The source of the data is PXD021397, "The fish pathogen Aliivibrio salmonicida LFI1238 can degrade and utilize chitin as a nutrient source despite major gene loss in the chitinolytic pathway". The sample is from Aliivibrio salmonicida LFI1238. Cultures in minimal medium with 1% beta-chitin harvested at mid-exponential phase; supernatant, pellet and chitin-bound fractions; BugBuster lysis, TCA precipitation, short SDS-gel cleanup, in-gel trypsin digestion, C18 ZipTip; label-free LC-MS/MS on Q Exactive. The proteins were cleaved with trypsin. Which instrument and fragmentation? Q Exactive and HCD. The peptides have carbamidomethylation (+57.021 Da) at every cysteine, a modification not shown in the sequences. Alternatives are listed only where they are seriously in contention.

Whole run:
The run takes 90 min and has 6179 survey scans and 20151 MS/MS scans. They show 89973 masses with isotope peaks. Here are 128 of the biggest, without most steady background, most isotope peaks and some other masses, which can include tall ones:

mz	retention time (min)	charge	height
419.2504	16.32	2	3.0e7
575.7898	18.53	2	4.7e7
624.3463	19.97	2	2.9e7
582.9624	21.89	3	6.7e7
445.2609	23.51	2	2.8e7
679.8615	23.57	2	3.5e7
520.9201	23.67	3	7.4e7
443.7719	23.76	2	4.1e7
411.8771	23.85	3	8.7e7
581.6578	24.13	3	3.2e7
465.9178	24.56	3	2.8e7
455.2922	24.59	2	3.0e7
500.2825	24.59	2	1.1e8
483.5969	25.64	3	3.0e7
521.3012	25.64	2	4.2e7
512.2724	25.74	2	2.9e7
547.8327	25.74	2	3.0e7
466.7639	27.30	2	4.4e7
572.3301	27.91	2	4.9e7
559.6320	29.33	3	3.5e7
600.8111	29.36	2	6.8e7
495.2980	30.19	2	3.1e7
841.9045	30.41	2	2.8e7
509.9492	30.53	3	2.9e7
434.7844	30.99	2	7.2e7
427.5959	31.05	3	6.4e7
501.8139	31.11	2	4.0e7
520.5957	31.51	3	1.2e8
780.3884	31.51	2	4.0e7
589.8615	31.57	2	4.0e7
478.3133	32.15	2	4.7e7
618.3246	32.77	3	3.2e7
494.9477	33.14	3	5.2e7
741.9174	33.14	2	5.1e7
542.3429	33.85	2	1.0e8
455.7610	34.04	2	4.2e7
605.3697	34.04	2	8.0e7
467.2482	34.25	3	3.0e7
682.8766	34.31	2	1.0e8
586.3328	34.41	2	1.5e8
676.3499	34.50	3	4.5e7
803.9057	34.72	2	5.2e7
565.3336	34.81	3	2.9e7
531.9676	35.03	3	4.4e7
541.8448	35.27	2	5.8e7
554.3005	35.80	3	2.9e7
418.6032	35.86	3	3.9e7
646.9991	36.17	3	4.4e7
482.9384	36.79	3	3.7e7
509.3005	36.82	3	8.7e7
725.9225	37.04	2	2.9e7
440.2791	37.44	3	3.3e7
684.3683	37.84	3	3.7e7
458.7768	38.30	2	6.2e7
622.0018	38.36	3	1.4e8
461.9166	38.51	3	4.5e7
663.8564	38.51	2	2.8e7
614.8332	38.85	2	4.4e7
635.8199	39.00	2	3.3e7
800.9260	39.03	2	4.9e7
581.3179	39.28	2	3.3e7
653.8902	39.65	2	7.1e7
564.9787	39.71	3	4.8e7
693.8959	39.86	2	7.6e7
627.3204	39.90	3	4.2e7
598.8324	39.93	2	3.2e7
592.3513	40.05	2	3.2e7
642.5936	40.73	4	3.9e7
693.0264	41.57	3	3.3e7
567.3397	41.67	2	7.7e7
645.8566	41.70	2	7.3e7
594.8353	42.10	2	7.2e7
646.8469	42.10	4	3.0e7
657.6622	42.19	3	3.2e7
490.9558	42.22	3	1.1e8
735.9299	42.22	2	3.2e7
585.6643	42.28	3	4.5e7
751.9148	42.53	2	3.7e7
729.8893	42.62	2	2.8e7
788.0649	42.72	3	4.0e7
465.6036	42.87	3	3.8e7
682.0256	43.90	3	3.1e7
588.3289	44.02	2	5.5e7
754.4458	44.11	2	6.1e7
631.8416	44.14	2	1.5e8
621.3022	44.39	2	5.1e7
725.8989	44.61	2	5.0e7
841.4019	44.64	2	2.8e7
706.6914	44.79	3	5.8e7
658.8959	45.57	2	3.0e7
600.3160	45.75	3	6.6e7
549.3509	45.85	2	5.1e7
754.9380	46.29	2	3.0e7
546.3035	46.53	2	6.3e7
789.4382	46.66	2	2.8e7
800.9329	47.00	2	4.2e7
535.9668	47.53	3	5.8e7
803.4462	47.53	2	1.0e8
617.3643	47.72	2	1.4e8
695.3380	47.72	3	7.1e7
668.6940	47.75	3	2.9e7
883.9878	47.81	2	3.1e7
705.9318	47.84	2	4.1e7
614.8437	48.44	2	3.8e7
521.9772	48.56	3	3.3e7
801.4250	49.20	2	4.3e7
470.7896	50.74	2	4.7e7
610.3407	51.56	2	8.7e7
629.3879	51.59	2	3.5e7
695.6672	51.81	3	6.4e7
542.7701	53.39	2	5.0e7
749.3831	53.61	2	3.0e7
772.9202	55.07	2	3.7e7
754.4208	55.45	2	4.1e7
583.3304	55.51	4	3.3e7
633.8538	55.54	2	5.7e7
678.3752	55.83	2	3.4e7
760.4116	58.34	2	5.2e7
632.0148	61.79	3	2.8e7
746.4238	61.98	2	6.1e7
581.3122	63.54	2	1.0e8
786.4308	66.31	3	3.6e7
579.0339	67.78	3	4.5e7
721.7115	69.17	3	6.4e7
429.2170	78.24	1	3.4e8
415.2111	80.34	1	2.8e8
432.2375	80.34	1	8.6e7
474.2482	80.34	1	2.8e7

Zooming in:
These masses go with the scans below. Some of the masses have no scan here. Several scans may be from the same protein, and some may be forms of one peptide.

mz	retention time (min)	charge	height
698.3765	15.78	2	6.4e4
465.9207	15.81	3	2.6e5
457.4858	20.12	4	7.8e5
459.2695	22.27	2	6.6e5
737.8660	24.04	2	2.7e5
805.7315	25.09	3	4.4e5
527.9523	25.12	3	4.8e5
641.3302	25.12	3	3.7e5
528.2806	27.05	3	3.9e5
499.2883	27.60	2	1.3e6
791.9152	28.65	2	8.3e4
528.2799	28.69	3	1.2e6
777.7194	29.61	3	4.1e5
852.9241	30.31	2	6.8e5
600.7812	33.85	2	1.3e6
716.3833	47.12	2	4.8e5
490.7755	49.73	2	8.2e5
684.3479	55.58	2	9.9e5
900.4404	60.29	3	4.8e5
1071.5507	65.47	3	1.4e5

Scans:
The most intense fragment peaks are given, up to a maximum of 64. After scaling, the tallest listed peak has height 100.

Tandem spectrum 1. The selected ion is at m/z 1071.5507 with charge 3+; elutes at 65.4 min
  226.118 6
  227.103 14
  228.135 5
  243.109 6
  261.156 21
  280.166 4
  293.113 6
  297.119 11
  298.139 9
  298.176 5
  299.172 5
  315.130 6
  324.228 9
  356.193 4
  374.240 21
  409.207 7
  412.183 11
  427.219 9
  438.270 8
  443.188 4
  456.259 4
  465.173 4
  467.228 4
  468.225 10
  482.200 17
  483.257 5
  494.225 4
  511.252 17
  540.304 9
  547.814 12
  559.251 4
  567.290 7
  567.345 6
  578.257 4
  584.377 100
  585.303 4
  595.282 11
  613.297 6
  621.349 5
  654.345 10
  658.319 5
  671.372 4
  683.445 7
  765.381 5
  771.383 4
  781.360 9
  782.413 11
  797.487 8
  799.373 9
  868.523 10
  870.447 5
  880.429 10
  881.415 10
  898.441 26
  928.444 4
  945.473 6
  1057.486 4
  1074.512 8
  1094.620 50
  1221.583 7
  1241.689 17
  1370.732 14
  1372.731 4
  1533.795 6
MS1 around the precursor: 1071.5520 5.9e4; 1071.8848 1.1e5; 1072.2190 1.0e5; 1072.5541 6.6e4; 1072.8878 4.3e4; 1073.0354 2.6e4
Matched peaks: 261.156: y2 +NK, 374.240: y3 +L, 584.377: y5 +PI, 683.445: y6 +V, 797.487: y7 +N, 868.523: y8 +A, 1094.620: y10 +PE, 547.814: y10++, 1241.689: y11 +F, 621.349: y11++, 1370.732: y12 +E, 1533.795: y13 +Y, 315.130: b3 +EGQ, 443.188: b4 +Q, 613.297: b6 +GL, 799.373: b7 +W, 898.441: b8 +V, 567.345: y5-NH3, 297.119: b3-H2O, 482.200: b5-H2O, 595.282: b6-H2O, 781.360: b7-H2O, 880.429: b8-H2O, 881.415: b8-NH3, 585.303: a6, 771.383: a7, 870.447: a8, 227.103: int PE, 228.135: int LN, 243.109: int NQ, 280.166: int PIS-H2O, 293.113: int YE, 298.139: int PEA, 298.176: int PIS, 299.172: int QGL, 324.228: int PIL, 356.193: int LNQ, 412.183: int PEAN, 427.219: int PISE, 438.270: int PILN, 456.259: int GLWV, 511.252: int PEANV, 540.304: int PISEL, 654.345: int PISELN
First choice: EGQQGLWVPISELNQYEFPEANVPILNK (99%)

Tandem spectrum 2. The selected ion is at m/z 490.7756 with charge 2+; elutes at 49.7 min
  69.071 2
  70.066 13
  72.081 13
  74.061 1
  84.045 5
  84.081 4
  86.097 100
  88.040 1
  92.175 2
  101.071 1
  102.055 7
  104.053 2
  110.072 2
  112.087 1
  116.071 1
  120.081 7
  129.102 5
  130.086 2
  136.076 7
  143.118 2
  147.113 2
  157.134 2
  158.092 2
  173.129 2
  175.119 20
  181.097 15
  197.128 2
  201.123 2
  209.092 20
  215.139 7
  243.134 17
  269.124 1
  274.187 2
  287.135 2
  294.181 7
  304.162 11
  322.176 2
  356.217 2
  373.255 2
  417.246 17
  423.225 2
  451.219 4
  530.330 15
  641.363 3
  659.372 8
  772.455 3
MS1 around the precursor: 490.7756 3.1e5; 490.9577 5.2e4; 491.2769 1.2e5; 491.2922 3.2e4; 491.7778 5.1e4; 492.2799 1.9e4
Matched peaks: 175.119: y1 +R, 304.162: y2 +E, 417.246: y3 +L, 530.330: y4 +L, 659.372: y5 +E, 772.455: y6 +I, 209.092: b2 +(pyro)-QP, 322.176: b3 +I, 451.219: b4 +E, 158.092: y1-NH3, 287.135: y2-NH3, 641.363: y5-H2O, 84.045: a1, 181.097: a2, 294.181: a3, 423.225: a4, 215.139: int IE-CO, 243.134: int IE, 356.217: int IEL, 70.066: imm P, 86.097: imm L/I, 101.071: imm Q, 102.055: imm E, 112.087: imm R-NH3
First choice: (pyro)-QPIELLER (99%)

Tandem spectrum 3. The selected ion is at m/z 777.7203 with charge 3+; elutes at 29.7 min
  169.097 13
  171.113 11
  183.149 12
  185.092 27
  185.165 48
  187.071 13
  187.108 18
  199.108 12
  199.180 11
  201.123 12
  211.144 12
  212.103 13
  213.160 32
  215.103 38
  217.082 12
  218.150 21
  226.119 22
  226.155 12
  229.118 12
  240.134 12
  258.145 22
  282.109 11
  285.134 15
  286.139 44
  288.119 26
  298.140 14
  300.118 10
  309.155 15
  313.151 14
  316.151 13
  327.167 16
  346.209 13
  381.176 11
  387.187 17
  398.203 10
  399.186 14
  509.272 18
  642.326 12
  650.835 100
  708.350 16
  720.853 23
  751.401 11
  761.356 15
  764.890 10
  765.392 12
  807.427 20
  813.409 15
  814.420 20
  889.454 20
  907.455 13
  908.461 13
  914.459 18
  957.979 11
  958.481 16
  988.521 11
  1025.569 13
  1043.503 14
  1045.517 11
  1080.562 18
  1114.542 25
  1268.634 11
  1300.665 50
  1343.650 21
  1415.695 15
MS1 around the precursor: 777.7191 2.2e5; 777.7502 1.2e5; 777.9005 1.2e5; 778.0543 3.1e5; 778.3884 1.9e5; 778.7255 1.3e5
Matched peaks: 218.150: y2 +AK, 761.356: y6, 889.454: y7 +K, 988.521: y8 +V, 1300.665: y11 +PNT, 650.835: y11++, 1415.695: y12 +D, 708.350: y12++, 764.890: y13++ +I, 814.420: y14++ +V, 957.979: y17++ +TGE, 215.103: b2 +VD, 316.151: b3 +T, 201.123: y2-NH3, 642.326: y11-NH3++, 298.140: b3-H2O, 399.186: b4-H2O, 187.108: a2, 286.139: int GEV, 288.119: int TGE, 313.151: int PNT, 387.187: int TGEV, 765.392: y13++ isotope, 958.481: y17++ isotope
First choice: VDTTTGEVIDPNTVKDQNWAK (99%)
Likely co-fragmented peptide: IPTQAEYLEYAQK [z=2] - 211.144: b2, 346.209: y3, 509.272: y4, 751.401: y6, 914.459: y7, 1043.503: y8, 1045.517: b9, 1114.542: y9, 1343.650: y11

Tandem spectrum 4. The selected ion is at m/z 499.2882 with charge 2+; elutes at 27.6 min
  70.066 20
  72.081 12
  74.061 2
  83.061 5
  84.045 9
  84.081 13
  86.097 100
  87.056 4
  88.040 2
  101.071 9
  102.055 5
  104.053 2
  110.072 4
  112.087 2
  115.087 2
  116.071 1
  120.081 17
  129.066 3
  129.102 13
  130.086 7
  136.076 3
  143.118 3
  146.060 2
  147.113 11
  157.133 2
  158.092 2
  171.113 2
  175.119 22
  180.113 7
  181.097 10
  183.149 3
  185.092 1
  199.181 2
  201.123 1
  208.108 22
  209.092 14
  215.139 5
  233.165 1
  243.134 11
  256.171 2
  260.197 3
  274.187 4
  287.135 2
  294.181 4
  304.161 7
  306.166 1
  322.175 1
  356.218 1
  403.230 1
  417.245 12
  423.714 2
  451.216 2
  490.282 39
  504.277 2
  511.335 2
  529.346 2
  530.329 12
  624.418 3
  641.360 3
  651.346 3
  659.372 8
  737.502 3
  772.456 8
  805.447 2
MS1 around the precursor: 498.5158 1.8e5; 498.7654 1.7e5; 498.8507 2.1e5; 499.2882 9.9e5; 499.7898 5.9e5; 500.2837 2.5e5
Relative to scan 2, the neutral mass is about 17.03 Da heavier. Shared peaks include scan 2's y1, y2, y3, y4, y5 and y6.
Matched peaks: 175.119: y1 +R, 304.161: y2 +E, 417.245: y3 +L, 530.329: y4 +L, 659.372: y5 +E, 772.456: y6 +I, 158.092: y1-NH3, 287.135: y2-NH3, 641.360: y5-H2O, 208.108: b2-H2O, 209.092: b2-NH3, 322.175: b3-NH3, 451.216: b4-NH3, 805.447: b7-H2O, 101.071: a1, 490.282: precursor-H2O++, 215.139: int IE-CO, 243.134: int IE, 356.218: int IEL, 70.066: imm P, 84.045: imm E-H2O, 86.097: imm L/I, 102.055: imm E, 112.087: imm R-NH3
First choice: QPIELLER (99%)

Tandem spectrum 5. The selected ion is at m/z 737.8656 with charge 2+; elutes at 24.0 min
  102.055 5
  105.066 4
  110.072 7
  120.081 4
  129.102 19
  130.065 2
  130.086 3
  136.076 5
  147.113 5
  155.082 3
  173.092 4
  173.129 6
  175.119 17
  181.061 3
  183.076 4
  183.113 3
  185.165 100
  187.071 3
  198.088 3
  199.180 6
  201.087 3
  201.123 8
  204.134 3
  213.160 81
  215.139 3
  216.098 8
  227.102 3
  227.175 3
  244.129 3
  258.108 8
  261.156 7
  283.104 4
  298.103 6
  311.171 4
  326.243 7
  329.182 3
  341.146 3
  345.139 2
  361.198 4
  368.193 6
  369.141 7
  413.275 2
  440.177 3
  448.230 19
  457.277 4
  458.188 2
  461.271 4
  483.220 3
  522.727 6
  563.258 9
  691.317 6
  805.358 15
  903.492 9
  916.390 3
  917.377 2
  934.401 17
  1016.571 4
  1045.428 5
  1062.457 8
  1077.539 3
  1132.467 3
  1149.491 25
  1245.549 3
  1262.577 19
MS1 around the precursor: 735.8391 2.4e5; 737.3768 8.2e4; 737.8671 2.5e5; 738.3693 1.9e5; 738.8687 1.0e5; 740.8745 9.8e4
Matched peaks: 175.119: y1 +R, 361.198: y2 +W, 448.230: y3 +S, 563.258: y4 +D, 691.317: y5 +Q, 805.358: y6 +N, 934.401: y7 +E, 1062.457: y8 +Q, 1149.491: y9 +S, 1262.577: y10 +L, 213.160: b2 +VI, 326.243: b3 +L, 413.275: b4 +S, 916.390: y7-H2O, 917.377: y7-NH3, 1045.428: y8-NH3, 522.727: y8-H2O++, 1132.467: y9-NH3, 1245.549: y10-NH3, 185.165: a2, 173.129: int LS-CO, 183.113: int LS-H2O, 198.088: int SQ-H2O, 199.180: int IL-CO, 201.123: int LS, 216.098: int SQ, 227.175: int IL, 258.108: int QE, 311.171: int LSQ-H2O, 329.182: int LSQ, 345.139: int SQE, 102.055: imm E
First choice: VILSQENQDSWR (99%)
Likely co-fragmented peptide: EADAALGSANITVNK [z=2] - 147.113: y1, 201.087: b2, 261.156: y2, 458.188: b5, 461.271: y4, 903.492: y9, 1016.571: y10

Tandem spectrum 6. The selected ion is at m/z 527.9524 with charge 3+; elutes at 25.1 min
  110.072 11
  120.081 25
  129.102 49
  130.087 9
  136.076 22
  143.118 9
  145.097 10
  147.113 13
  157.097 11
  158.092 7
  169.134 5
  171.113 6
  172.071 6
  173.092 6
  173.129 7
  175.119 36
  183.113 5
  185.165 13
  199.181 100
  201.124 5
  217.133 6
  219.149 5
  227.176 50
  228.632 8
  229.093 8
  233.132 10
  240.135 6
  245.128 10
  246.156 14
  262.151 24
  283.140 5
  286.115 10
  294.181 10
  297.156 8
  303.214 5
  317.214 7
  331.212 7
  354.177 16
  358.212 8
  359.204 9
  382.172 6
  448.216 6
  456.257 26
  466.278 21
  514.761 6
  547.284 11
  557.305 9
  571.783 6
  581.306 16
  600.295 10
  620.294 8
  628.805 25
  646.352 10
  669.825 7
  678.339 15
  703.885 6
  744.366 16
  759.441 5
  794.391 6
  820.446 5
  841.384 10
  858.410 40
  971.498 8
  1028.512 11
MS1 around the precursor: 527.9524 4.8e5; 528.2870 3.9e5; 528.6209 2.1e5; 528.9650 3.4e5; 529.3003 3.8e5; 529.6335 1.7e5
Matched peaks: 175.119: y1 +R, 303.214: y2 +K, 466.278: y3 +Y, 581.306: y4 +D, 744.366: y5 +Y, 858.410: y6 +N, 971.498: y7 +L, 1028.512: y8 +G, 514.761: y8++, 571.783: y9++ +N, 600.295: y10++ +G, 628.805: y11++ +G, 678.339: y12++ +V, 227.176: b2 +LL, 158.092: y1-NH3, 841.384: y6-NH3, 620.294: y11-NH3++, 669.825: y12-NH3++, 199.181: a2, 129.102: int VG-CO, 143.118: int GL-CO, 157.097: int VG, 171.113: int GL, 172.071: int GN, 229.093: int GGN, 286.115: int GGNG, 448.216: int GLNY, 136.076: imm Y
First choice: LLVGGNGLNYDYKR (99%)

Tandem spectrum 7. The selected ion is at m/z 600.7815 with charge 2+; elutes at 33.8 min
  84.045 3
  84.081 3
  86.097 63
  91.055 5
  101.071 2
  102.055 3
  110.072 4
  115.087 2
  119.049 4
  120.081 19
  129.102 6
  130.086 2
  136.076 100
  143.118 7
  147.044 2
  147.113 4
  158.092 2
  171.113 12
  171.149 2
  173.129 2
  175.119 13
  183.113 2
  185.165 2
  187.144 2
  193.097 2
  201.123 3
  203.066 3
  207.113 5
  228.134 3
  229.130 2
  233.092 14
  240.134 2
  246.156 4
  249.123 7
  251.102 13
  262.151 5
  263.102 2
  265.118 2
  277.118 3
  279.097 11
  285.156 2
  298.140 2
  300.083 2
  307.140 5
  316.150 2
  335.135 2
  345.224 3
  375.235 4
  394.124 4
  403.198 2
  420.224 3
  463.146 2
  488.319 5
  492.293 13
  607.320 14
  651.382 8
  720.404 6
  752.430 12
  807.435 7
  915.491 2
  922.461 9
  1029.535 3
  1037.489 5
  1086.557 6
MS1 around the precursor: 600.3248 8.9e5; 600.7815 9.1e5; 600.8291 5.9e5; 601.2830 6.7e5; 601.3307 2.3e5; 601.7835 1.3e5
Matched peaks: 175.119: y1 +R, 246.156: y2 +A, 345.224: y3 +V, 492.293: y4 +F, 607.320: y5 +D, 720.404: y6 +L, 807.435: y7 +S, 922.461: y8 +D, 1037.489: y9 +D, 279.097: b2 +YD, 394.124: b3 +D, 158.092: y1-NH3, 229.130: y2-NH3, 463.146: b4-H2O, 251.102: a2, 173.129: int SL-CO, 183.113: int SL-H2O, 201.123: int SL, 203.066: int DS, 263.102: int DF, 298.140: int DSL-H2O, 316.150: int DSL, 86.097: imm L/I, 120.081: imm F, 136.076: imm Y
First choice: YDDSLDFVAR (99%)
Likely co-fragmented peptide: LGGGYTYLLSR [z=2] - 171.113: b2, 228.134: b3, 262.151: y2, 285.156: b4, 375.235: y3, 488.319: y4, 651.382: y5, 752.430: y6, 915.491: y7, 1029.535: y9, 1086.557: y10

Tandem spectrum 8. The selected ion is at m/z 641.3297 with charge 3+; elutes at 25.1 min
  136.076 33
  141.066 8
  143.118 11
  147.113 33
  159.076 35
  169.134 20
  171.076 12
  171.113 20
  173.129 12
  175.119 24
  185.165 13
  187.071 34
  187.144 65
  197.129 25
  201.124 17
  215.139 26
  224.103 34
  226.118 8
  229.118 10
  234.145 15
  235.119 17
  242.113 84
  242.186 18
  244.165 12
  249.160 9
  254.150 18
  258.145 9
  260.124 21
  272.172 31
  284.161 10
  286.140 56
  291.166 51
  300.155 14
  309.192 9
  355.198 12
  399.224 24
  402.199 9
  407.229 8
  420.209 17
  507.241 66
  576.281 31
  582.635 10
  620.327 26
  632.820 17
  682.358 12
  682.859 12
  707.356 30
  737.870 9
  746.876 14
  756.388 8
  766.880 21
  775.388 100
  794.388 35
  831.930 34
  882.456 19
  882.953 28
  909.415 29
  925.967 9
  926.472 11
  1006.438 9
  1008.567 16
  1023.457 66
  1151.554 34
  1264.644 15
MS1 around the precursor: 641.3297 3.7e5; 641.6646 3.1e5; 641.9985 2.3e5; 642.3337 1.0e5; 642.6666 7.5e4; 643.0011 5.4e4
Matched peaks: 147.113: y1 +K, 234.145: y2 +S, 291.166: y3 +G, 420.209: y4 +E, 507.241: y5 +S, 620.327: y6 +I, 707.356: y7 +S, 794.388: y8 +S, 909.415: y9 +D, 1023.457: y10 +N, 1151.554: y11 +K, 576.281: y11++, 1264.644: y12 +L, 632.820: y12++, 682.358: y13++ +V, 746.876: y14++ +E, 775.388: y15++ +G, 831.930: y16++ +L, 882.456: y17++ +T, 925.967: y18++ +S, 159.076: b2 +AS, 260.124: b3 +T, 402.199: y4-H2O, 1006.438: y10-NH3, 737.870: y14-H2O++, 766.880: y15-NH3++, 141.066: b2-H2O, 242.113: b3-H2O, 355.198: b4-H2O, 143.118: int LG-CO, 171.113: int LG, 173.129: int SI-CO, 187.071: int GE, 187.144: int TL-CO, 197.129: int TL-H2O, 201.124: int SI, 215.139: int TL, 229.118: int EV, 242.186: int LK, 286.140: int GEV, 300.155: int LGE, 399.224: int LGEV, 682.859: y13++ isotope, 882.953: y17++ isotope, 926.472: y18++ isotope
First choice: ASTLGEVLKNDSSISEGSK (99%)

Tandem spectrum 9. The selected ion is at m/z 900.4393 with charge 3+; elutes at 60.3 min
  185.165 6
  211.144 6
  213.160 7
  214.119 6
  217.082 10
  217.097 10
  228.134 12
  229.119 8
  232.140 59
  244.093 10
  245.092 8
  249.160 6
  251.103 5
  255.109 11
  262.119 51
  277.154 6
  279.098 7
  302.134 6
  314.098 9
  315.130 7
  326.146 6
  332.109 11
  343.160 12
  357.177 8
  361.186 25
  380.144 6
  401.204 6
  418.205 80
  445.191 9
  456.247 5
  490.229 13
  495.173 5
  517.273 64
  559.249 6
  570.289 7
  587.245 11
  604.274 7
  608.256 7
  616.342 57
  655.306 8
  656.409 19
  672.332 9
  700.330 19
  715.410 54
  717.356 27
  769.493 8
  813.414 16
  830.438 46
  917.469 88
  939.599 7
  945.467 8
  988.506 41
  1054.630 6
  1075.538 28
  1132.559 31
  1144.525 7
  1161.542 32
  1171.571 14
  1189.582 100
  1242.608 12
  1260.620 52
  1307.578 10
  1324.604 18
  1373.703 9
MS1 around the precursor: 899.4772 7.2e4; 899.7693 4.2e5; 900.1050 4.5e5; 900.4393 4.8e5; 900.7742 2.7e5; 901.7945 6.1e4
Matched peaks: 232.140: y2 +GR, 418.205: y4 +GE, 517.273: y5 +V, 616.342: y6 +V, 715.410: y7 +V, 917.469: y9 +SD, 988.506: y10 +A, 1075.538: y11 +S, 1132.559: y12 +G, 1189.582: y13 +G, 1260.620: y14 +A, 1373.703: y15 +L, 262.119: b2 +FN, 361.186: b3 +V, 490.229: b4 +E, 604.274: b5 +N, 717.356: b6 +L, 830.438: b7 +L, 945.467: b8 +D, 1161.542: b10 +TD, 1324.604: b11 +Y, 1171.571: y13-H2O, 1242.608: y14-H2O, 245.092: b2-NH3, 587.245: b5-NH3, 700.330: b6-NH3, 813.414: b7-NH3, 1144.525: b10-NH3, 1307.578: b11-NH3, 214.119: int NV, 217.082: int DT, 228.134: int NL, 229.119: int VE, 244.093: int EN, 249.160: int YL-CO, 251.103: int DY-CO, 277.154: int YL, 279.098: int DY, 302.134: int SDV, 314.098: int DTD-H2O, 332.109: int DTD, 343.160: int NVE, 357.177: int ENL, 380.144: int TDY, 401.204: int SDVV, 445.191: int LDTD, 456.247: int VENL, 495.173: int DTDY
First choice: FNVENLLDTDYLAGGSASDVVVGEGR at M+2 (99%)

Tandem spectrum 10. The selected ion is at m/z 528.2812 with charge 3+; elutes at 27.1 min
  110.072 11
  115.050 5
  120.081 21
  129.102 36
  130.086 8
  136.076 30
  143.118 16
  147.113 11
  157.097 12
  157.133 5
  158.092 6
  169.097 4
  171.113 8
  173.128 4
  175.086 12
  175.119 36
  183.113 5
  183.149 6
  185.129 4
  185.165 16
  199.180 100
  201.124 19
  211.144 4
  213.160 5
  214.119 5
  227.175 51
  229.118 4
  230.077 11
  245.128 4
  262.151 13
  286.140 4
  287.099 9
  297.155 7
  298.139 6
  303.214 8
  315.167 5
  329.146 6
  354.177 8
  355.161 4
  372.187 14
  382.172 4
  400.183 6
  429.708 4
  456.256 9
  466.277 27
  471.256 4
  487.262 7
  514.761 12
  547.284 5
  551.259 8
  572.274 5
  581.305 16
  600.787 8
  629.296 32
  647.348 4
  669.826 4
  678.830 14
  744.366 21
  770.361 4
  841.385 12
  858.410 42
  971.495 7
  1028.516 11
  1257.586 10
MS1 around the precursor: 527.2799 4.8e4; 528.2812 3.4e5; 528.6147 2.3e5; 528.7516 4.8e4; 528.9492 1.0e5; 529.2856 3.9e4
Compared with scan 6, the neutral mass is about 0.99 Da heavier. Shared peaks include scan 6's y2, y3, y4, y5, y6, y7, y8 and y8++. Moved by the same mass, divided by the ion's charge: scan 6's y9++ to 572.274, y10++ to 600.787, y11++ to 629.296, y12++ to 678.830.
Matched peaks: 175.119: y1 +R, 303.214: y2 +K, 466.277: y3 +Y, 581.305: y4 +D, 744.366: y5 +Y, 858.410: y6 +N, 429.708: y6++, 971.495: y7 +L, 1028.516: y8 +G, 514.761: y8++, 572.274: y9++ +N(deam), 600.787: y10++ +G, 1257.586: y11 +G, 629.296: y11++, 678.830: y12++ +V, 227.175: b2 +LL, 158.092: y1-NH3, 841.385: y6-NH3, 669.826: y12-H2O++, 199.180: a2, 115.050: int GG, 129.102: int VG-CO, 143.118: int GL-CO, 157.097: int VG, 171.113: int GL, 185.165: int LV-CO, 213.160: int LV, 214.119: int VGG, 230.077: int GGN(deam), 286.140: int N(deam)GL, 287.099: int GGN(deam)G, 329.146: int VGGN(deam), 400.183: int N(deam)GLN, 136.076: imm Y
First choice: LLVGGN(deam)GLNYDYKR (99%)

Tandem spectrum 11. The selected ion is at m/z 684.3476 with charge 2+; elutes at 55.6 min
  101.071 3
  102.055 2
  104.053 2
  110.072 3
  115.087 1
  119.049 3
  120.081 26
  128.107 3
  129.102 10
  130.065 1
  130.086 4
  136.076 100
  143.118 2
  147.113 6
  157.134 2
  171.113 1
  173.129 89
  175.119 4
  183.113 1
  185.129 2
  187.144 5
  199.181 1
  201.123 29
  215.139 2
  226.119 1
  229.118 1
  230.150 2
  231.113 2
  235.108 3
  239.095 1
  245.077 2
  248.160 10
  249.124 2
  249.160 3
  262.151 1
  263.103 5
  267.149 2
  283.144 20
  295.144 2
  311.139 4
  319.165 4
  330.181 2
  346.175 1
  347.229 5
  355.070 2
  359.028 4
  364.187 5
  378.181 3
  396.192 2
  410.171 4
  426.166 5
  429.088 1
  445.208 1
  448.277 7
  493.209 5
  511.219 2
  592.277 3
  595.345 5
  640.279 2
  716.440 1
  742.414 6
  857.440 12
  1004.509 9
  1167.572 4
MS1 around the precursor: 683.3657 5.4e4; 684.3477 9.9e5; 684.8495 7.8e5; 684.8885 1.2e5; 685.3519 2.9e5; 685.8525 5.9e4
Matched peaks: 147.113: y1 +K, 248.160: y2 +T, 347.229: y3 +V, 448.277: y4 +T, 595.345: y5 +F, 742.414: y6 +F, 857.440: y7 +D, 1004.509: y8 +F, 1167.572: y9 +Y, 201.123: b2 +SL, 364.187: b3 +Y, 129.102: y1-H2O, 130.086: y1-NH3, 230.150: y2-H2O, 183.113: b2-H2O, 346.175: b3-H2O, 173.129: a2, 231.113: int FT-H2O, 235.108: int FD-CO, 249.124: int FT, 263.103: int FD, 267.149: int FF-CO, 283.144: int YF-CO, 295.144: int FF, 311.139: int YF, 378.181: int FFT-H2O, 396.192: int FFT, 410.171: int FDF, 426.166: int YFD, 511.219: int DFFT, 120.081: imm F, 136.076: imm Y
First choice: SLYFDFFTVTK (99%)

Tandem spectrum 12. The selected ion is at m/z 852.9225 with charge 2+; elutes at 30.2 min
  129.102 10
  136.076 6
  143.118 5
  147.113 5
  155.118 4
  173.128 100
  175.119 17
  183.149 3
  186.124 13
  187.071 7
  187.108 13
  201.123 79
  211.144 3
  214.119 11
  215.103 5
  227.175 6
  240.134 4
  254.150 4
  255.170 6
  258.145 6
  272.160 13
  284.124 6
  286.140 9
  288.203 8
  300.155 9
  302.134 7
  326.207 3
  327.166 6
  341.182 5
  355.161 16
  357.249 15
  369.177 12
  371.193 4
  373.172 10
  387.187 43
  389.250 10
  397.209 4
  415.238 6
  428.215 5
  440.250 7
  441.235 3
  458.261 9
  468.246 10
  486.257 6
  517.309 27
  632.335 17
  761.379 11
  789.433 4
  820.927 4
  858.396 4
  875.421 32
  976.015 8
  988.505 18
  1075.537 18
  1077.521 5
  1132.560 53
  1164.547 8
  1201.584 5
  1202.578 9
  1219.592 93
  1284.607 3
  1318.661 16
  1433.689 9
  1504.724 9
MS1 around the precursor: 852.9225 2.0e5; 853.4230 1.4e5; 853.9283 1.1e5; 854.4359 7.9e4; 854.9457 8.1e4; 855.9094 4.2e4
Matched peaks: 175.119: y1 +R, 288.203: y2 +L, 389.250: y3 +T, 517.309: y4 +Q, 632.335: y5 +D, 761.379: y6 +E, 875.421: y7 +N, 988.505: y8 +L, 1075.537: y9 +S, 1132.560: y10 +G, 1219.592: y11 +S, 1318.661: y12 +V, 1433.689: y13 +D, 1504.724: y14 +A, 201.123: b2 +SI, 272.160: b3 +A, 387.187: b4 +D, 486.257: b5 +V, 858.396: y7-NH3, 1201.584: y11-H2O, 254.150: b3-H2O, 369.177: b4-H2O, 468.246: b5-H2O, 173.128: a2, 458.261: a5, 187.071: int AD, 187.108: int VS, 215.103: int DV, 240.134: int GSL-H2O, 258.145: int GSL, 284.124: int DVS-H2O, 286.140: int ADV, 300.155: int IAD, 302.134: int DVS, 373.172: int ADVS
First choice: SIADVSGSLNEDQTLR (99%)

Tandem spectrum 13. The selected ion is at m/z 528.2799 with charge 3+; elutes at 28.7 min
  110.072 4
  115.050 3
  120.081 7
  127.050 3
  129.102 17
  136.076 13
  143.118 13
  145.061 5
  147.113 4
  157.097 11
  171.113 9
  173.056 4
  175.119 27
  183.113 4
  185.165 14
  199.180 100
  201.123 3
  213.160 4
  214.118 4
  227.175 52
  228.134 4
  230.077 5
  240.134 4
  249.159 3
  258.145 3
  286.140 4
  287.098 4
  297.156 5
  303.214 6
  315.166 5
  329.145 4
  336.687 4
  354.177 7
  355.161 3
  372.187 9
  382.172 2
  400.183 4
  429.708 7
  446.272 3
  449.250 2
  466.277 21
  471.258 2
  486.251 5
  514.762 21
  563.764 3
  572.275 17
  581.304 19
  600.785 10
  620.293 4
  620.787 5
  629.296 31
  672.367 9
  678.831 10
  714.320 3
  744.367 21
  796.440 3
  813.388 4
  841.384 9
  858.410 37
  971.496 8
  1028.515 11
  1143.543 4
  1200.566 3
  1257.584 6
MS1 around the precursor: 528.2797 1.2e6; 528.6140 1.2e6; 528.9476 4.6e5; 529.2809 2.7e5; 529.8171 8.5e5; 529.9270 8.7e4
The same precursor as scan 10, but 2 min later. Shared peaks include scan 10's y7, y8, y8++, y9++, y10++, y11, y11++ and y12++.
Matched peaks: 175.119: y1 +R, 303.214: y2 +K, 466.277: y3 +Y, 581.304: y4 +D, 744.367: y5 +Y, 858.410: y6 +N, 429.708: y6++, 971.496: y7 +L, 486.251: y7++, 1028.515: y8 +G, 514.762: y8++, 1143.543: y9 +N(deam), 572.275: y9++, 1200.566: y10 +G, 600.785: y10++, 1257.584: y11 +G, 629.296: y11++, 678.831: y12++ +V, 227.175: b2 +LL, 449.250: y3-NH3, 841.384: y6-NH3, 563.764: y9-NH3++, 620.293: y11-H2O++, 620.787: y11-NH3++, 199.180: a2, 115.050: int GG, 129.102: int VG-CO, 143.118: int GL-CO, 145.061: int GN(deam)-CO, 157.097: int VG, 171.113: int GL, 173.056: int GN(deam), 185.165: int LV-CO, 213.160: int LV, 214.118: int VGG, 228.134: int LN, 230.077: int GGN(deam), 286.140: int N(deam)GL, 287.098: int GGN(deam)G, 329.145: int VGGN(deam), 400.183: int N(deam)GLN, 136.076: imm Y
First choice: LLVGGN(deam)GLNYDYKR (99%)

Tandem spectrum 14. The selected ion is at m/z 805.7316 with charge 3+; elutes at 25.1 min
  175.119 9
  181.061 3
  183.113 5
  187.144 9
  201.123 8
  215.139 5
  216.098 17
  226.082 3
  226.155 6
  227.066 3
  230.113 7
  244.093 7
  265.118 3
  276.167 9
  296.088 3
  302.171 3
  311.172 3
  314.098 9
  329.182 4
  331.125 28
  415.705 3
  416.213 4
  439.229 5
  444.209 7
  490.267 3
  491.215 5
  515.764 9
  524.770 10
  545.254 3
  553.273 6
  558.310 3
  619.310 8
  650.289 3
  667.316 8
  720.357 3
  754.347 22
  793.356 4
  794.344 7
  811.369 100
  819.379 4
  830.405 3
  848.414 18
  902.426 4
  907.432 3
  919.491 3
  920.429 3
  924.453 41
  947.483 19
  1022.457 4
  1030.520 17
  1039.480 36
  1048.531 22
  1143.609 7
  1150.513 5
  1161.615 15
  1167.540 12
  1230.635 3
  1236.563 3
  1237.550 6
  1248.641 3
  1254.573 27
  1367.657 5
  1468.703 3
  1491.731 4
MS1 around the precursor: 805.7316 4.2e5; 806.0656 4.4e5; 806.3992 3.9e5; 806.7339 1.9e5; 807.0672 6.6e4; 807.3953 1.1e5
Matched peaks: 175.119: y1 +R, 276.167: y2 +T, 439.229: y3 +Y, 553.273: y4 +N, 667.316: y5 +N, 754.347: y6 +S, 811.369: y7 +G, 924.453: y8 +I, 1039.480: y9 +D, 1167.540: y10 +Q, 1254.573: y11 +S, 1367.657: y12 +I, 1468.703: y13 +T, 226.155: b2 +KP, 490.267: b4 +TY, 619.310: b5 +E, 720.357: b6 +T, 848.414: b7 +Q, 947.483: b8 +V, 1048.531: b9 +T, 524.770: b9++, 1161.615: b10 +I, 1248.641: b11 +S, 1491.731: b13 +QD, 650.289: y5-NH3, 793.356: y7-H2O, 794.344: y7-NH3, 907.432: y8-NH3, 1022.457: y9-NH3, 1150.513: y10-NH3, 1236.563: y11-H2O, 1237.550: y11-NH3, 830.405: b7-H2O, 415.705: b7-H2O++, 1030.520: b9-H2O, 515.764: b9-H2O++, 1143.609: b10-H2O, 1230.635: b11-H2O, 919.491: a8, 183.113: int VT-H2O, 187.144: int TI-CO, 201.123: int VT, 215.139: int TI, 216.098: int SQ, 230.113: int TQ, 244.093: int QD, 265.118: int TY, 302.171: int TIS, 311.172: int TQV-H2O, 329.182: int TQV, 331.125: int SQD, 444.209: int ISQD, 491.215: int PTYE
First choice: KPTYETQVTISQDIGSNNYTR (99%)

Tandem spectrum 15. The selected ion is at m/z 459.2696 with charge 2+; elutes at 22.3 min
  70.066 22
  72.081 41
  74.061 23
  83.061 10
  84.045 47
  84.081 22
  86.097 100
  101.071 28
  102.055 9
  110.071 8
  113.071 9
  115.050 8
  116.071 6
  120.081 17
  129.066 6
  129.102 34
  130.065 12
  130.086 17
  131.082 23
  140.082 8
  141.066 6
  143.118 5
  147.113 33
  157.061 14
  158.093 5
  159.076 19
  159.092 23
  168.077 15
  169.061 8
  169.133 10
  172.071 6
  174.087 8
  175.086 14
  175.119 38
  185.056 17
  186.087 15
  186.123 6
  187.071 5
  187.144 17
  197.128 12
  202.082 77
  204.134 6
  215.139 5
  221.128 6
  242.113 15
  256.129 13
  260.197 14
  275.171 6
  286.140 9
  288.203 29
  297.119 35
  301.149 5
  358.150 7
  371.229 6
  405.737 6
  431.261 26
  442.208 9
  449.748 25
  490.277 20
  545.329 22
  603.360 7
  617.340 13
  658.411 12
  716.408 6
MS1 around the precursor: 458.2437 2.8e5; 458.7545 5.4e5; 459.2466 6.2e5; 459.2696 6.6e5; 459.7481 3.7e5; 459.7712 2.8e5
Relative to scan 8, this peptide measures about 1004.44 Da lighter. Shared peaks include that scan's b2 and y1. Shifted by that mass: that scan's y12 to 260.197 (y2 here).
Matched peaks: 147.113: y1 +K, 260.197: y2 +L, 545.329: y5 +GEV, 658.411: y6 +L, 159.076: b2 +AS, 129.102: y1-H2O, 130.086: y1-NH3, 371.229: y7-H2O++, 141.066: b2-H2O, 242.113: b3-H2O, 131.082: a2, 286.140: int GEV, 72.081: imm V, 74.061: imm T, 84.045: imm E-H2O, 84.081: imm K-NH3, 86.097: imm L/I, 102.055: imm E
First choice: ASTLGEVLK (99%)
Likely co-fragmented peptide: SNVWGNLK [z=2] - 202.082: b2, 301.149: b3, 431.261: y4, 617.340: y5, 716.408: y6

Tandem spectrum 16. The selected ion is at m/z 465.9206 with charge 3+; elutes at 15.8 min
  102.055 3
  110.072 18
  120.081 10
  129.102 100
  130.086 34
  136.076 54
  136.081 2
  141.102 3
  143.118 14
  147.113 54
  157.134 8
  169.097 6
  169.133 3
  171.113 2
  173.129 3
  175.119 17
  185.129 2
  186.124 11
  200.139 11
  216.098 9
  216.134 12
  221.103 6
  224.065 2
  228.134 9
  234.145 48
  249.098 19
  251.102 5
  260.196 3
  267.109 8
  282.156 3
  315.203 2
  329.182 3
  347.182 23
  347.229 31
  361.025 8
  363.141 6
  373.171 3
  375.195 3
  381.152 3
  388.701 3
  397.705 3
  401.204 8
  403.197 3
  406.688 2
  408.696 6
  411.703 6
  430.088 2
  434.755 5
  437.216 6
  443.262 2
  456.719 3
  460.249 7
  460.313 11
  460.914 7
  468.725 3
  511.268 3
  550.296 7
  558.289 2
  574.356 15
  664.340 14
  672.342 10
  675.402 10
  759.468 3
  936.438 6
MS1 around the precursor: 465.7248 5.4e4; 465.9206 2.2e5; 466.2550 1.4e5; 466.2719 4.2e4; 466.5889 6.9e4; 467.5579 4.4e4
Matched peaks: 147.113: y1 +K, 234.145: y2 +S, 347.229: y3 +L, 460.313: y4 +I, 574.356: y5 +N, 675.402: y6 +T, 186.124: b2 +GK, 443.262: b4 +KE, 558.289: b5 +D, 411.703: b7++ +YT, 936.438: b8 +N, 468.725: b8++, 129.102: y1-H2O, 130.086: y1-NH3, 216.134: y2-H2O, 169.097: b2-NH3, 460.249: precursor-NH3+++, 200.139: int NI-CO, 216.098: int TN, 228.134: int NI, 329.182: int TNI, 373.171: int KED, 102.055: imm E, 136.076: imm Y
First choice: GKKEDYTNILSK (99%)

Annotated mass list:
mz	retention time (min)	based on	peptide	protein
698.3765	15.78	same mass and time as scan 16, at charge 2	GKKEDYTNILSK	TonB dependent receptor (B6EQ93)
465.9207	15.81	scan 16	GKKEDYTNILSK	TonB dependent receptor (B6EQ93)
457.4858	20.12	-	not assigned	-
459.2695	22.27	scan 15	ASTLGEVLK	TonB dependent receptor (B6EQ93)
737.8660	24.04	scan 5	VILSQENQDSWR	TonB dependent receptor (B6EQ93)
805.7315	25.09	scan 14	KPTYETQVTISQDIGSNNYTR	TonB dependent receptor (B6EQ93)
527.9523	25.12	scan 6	LLVGGNGLNYDYKR	TonB dependent receptor (B6EQ93)
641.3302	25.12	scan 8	ASTLGEVLKNDSSISEGSK	TonB dependent receptor (B6EQ93)
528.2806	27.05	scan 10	LLVGGN(deam)GLNYDYKR	TonB dependent receptor (B6EQ93)
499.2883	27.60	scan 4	QPIELLER	TonB dependent receptor (B6EQ93)
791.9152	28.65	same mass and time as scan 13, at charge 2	LLVGGN(deam)GLNYDYKR	TonB dependent receptor (B6EQ93)
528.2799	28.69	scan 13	LLVGGN(deam)GLNYDYKR	TonB dependent receptor (B6EQ93)
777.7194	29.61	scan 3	VDTTTGEVIDPNTVKDQNWAK	TonB dependent receptor (B6EQ93)
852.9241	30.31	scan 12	SIADVSGSLNEDQTLR	TonB dependent receptor (B6EQ93)
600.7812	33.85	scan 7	YDDSLDFVAR	TonB dependent receptor (B6EQ93)
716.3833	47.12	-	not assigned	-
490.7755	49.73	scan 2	(pyro)-QPIELLER	TonB dependent receptor (B6EQ93)
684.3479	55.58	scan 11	SLYFDFFTVTK	mutT
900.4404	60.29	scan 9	FNVENLLDTDYLAGGSASDVVVGEGR at M+2	TonB dependent receptor (B6EQ93)
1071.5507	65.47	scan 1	EGQQGLWVPISELNQYEFPEANVPILNK	mutT

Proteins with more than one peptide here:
- Scans 1 and 11: 2 peptides of 8-oxo-dGTP diphosphatase (mutT, B6ELG7). These scans cover residues 80-90 and 99-126 of its 133 residues.
- Scans 2, 3, 4, 5, 6, 7, 8, 9, 10, 12, 13, 14, 15 and 16: 11 peptides of TonB dependent receptor (VSAL_II0110, B6EQ93). These scans cover residues 77-95, 128-135, 162-198, 201-212, 260-280, 358-371, 444-455 and 648-683 of its 693 residues.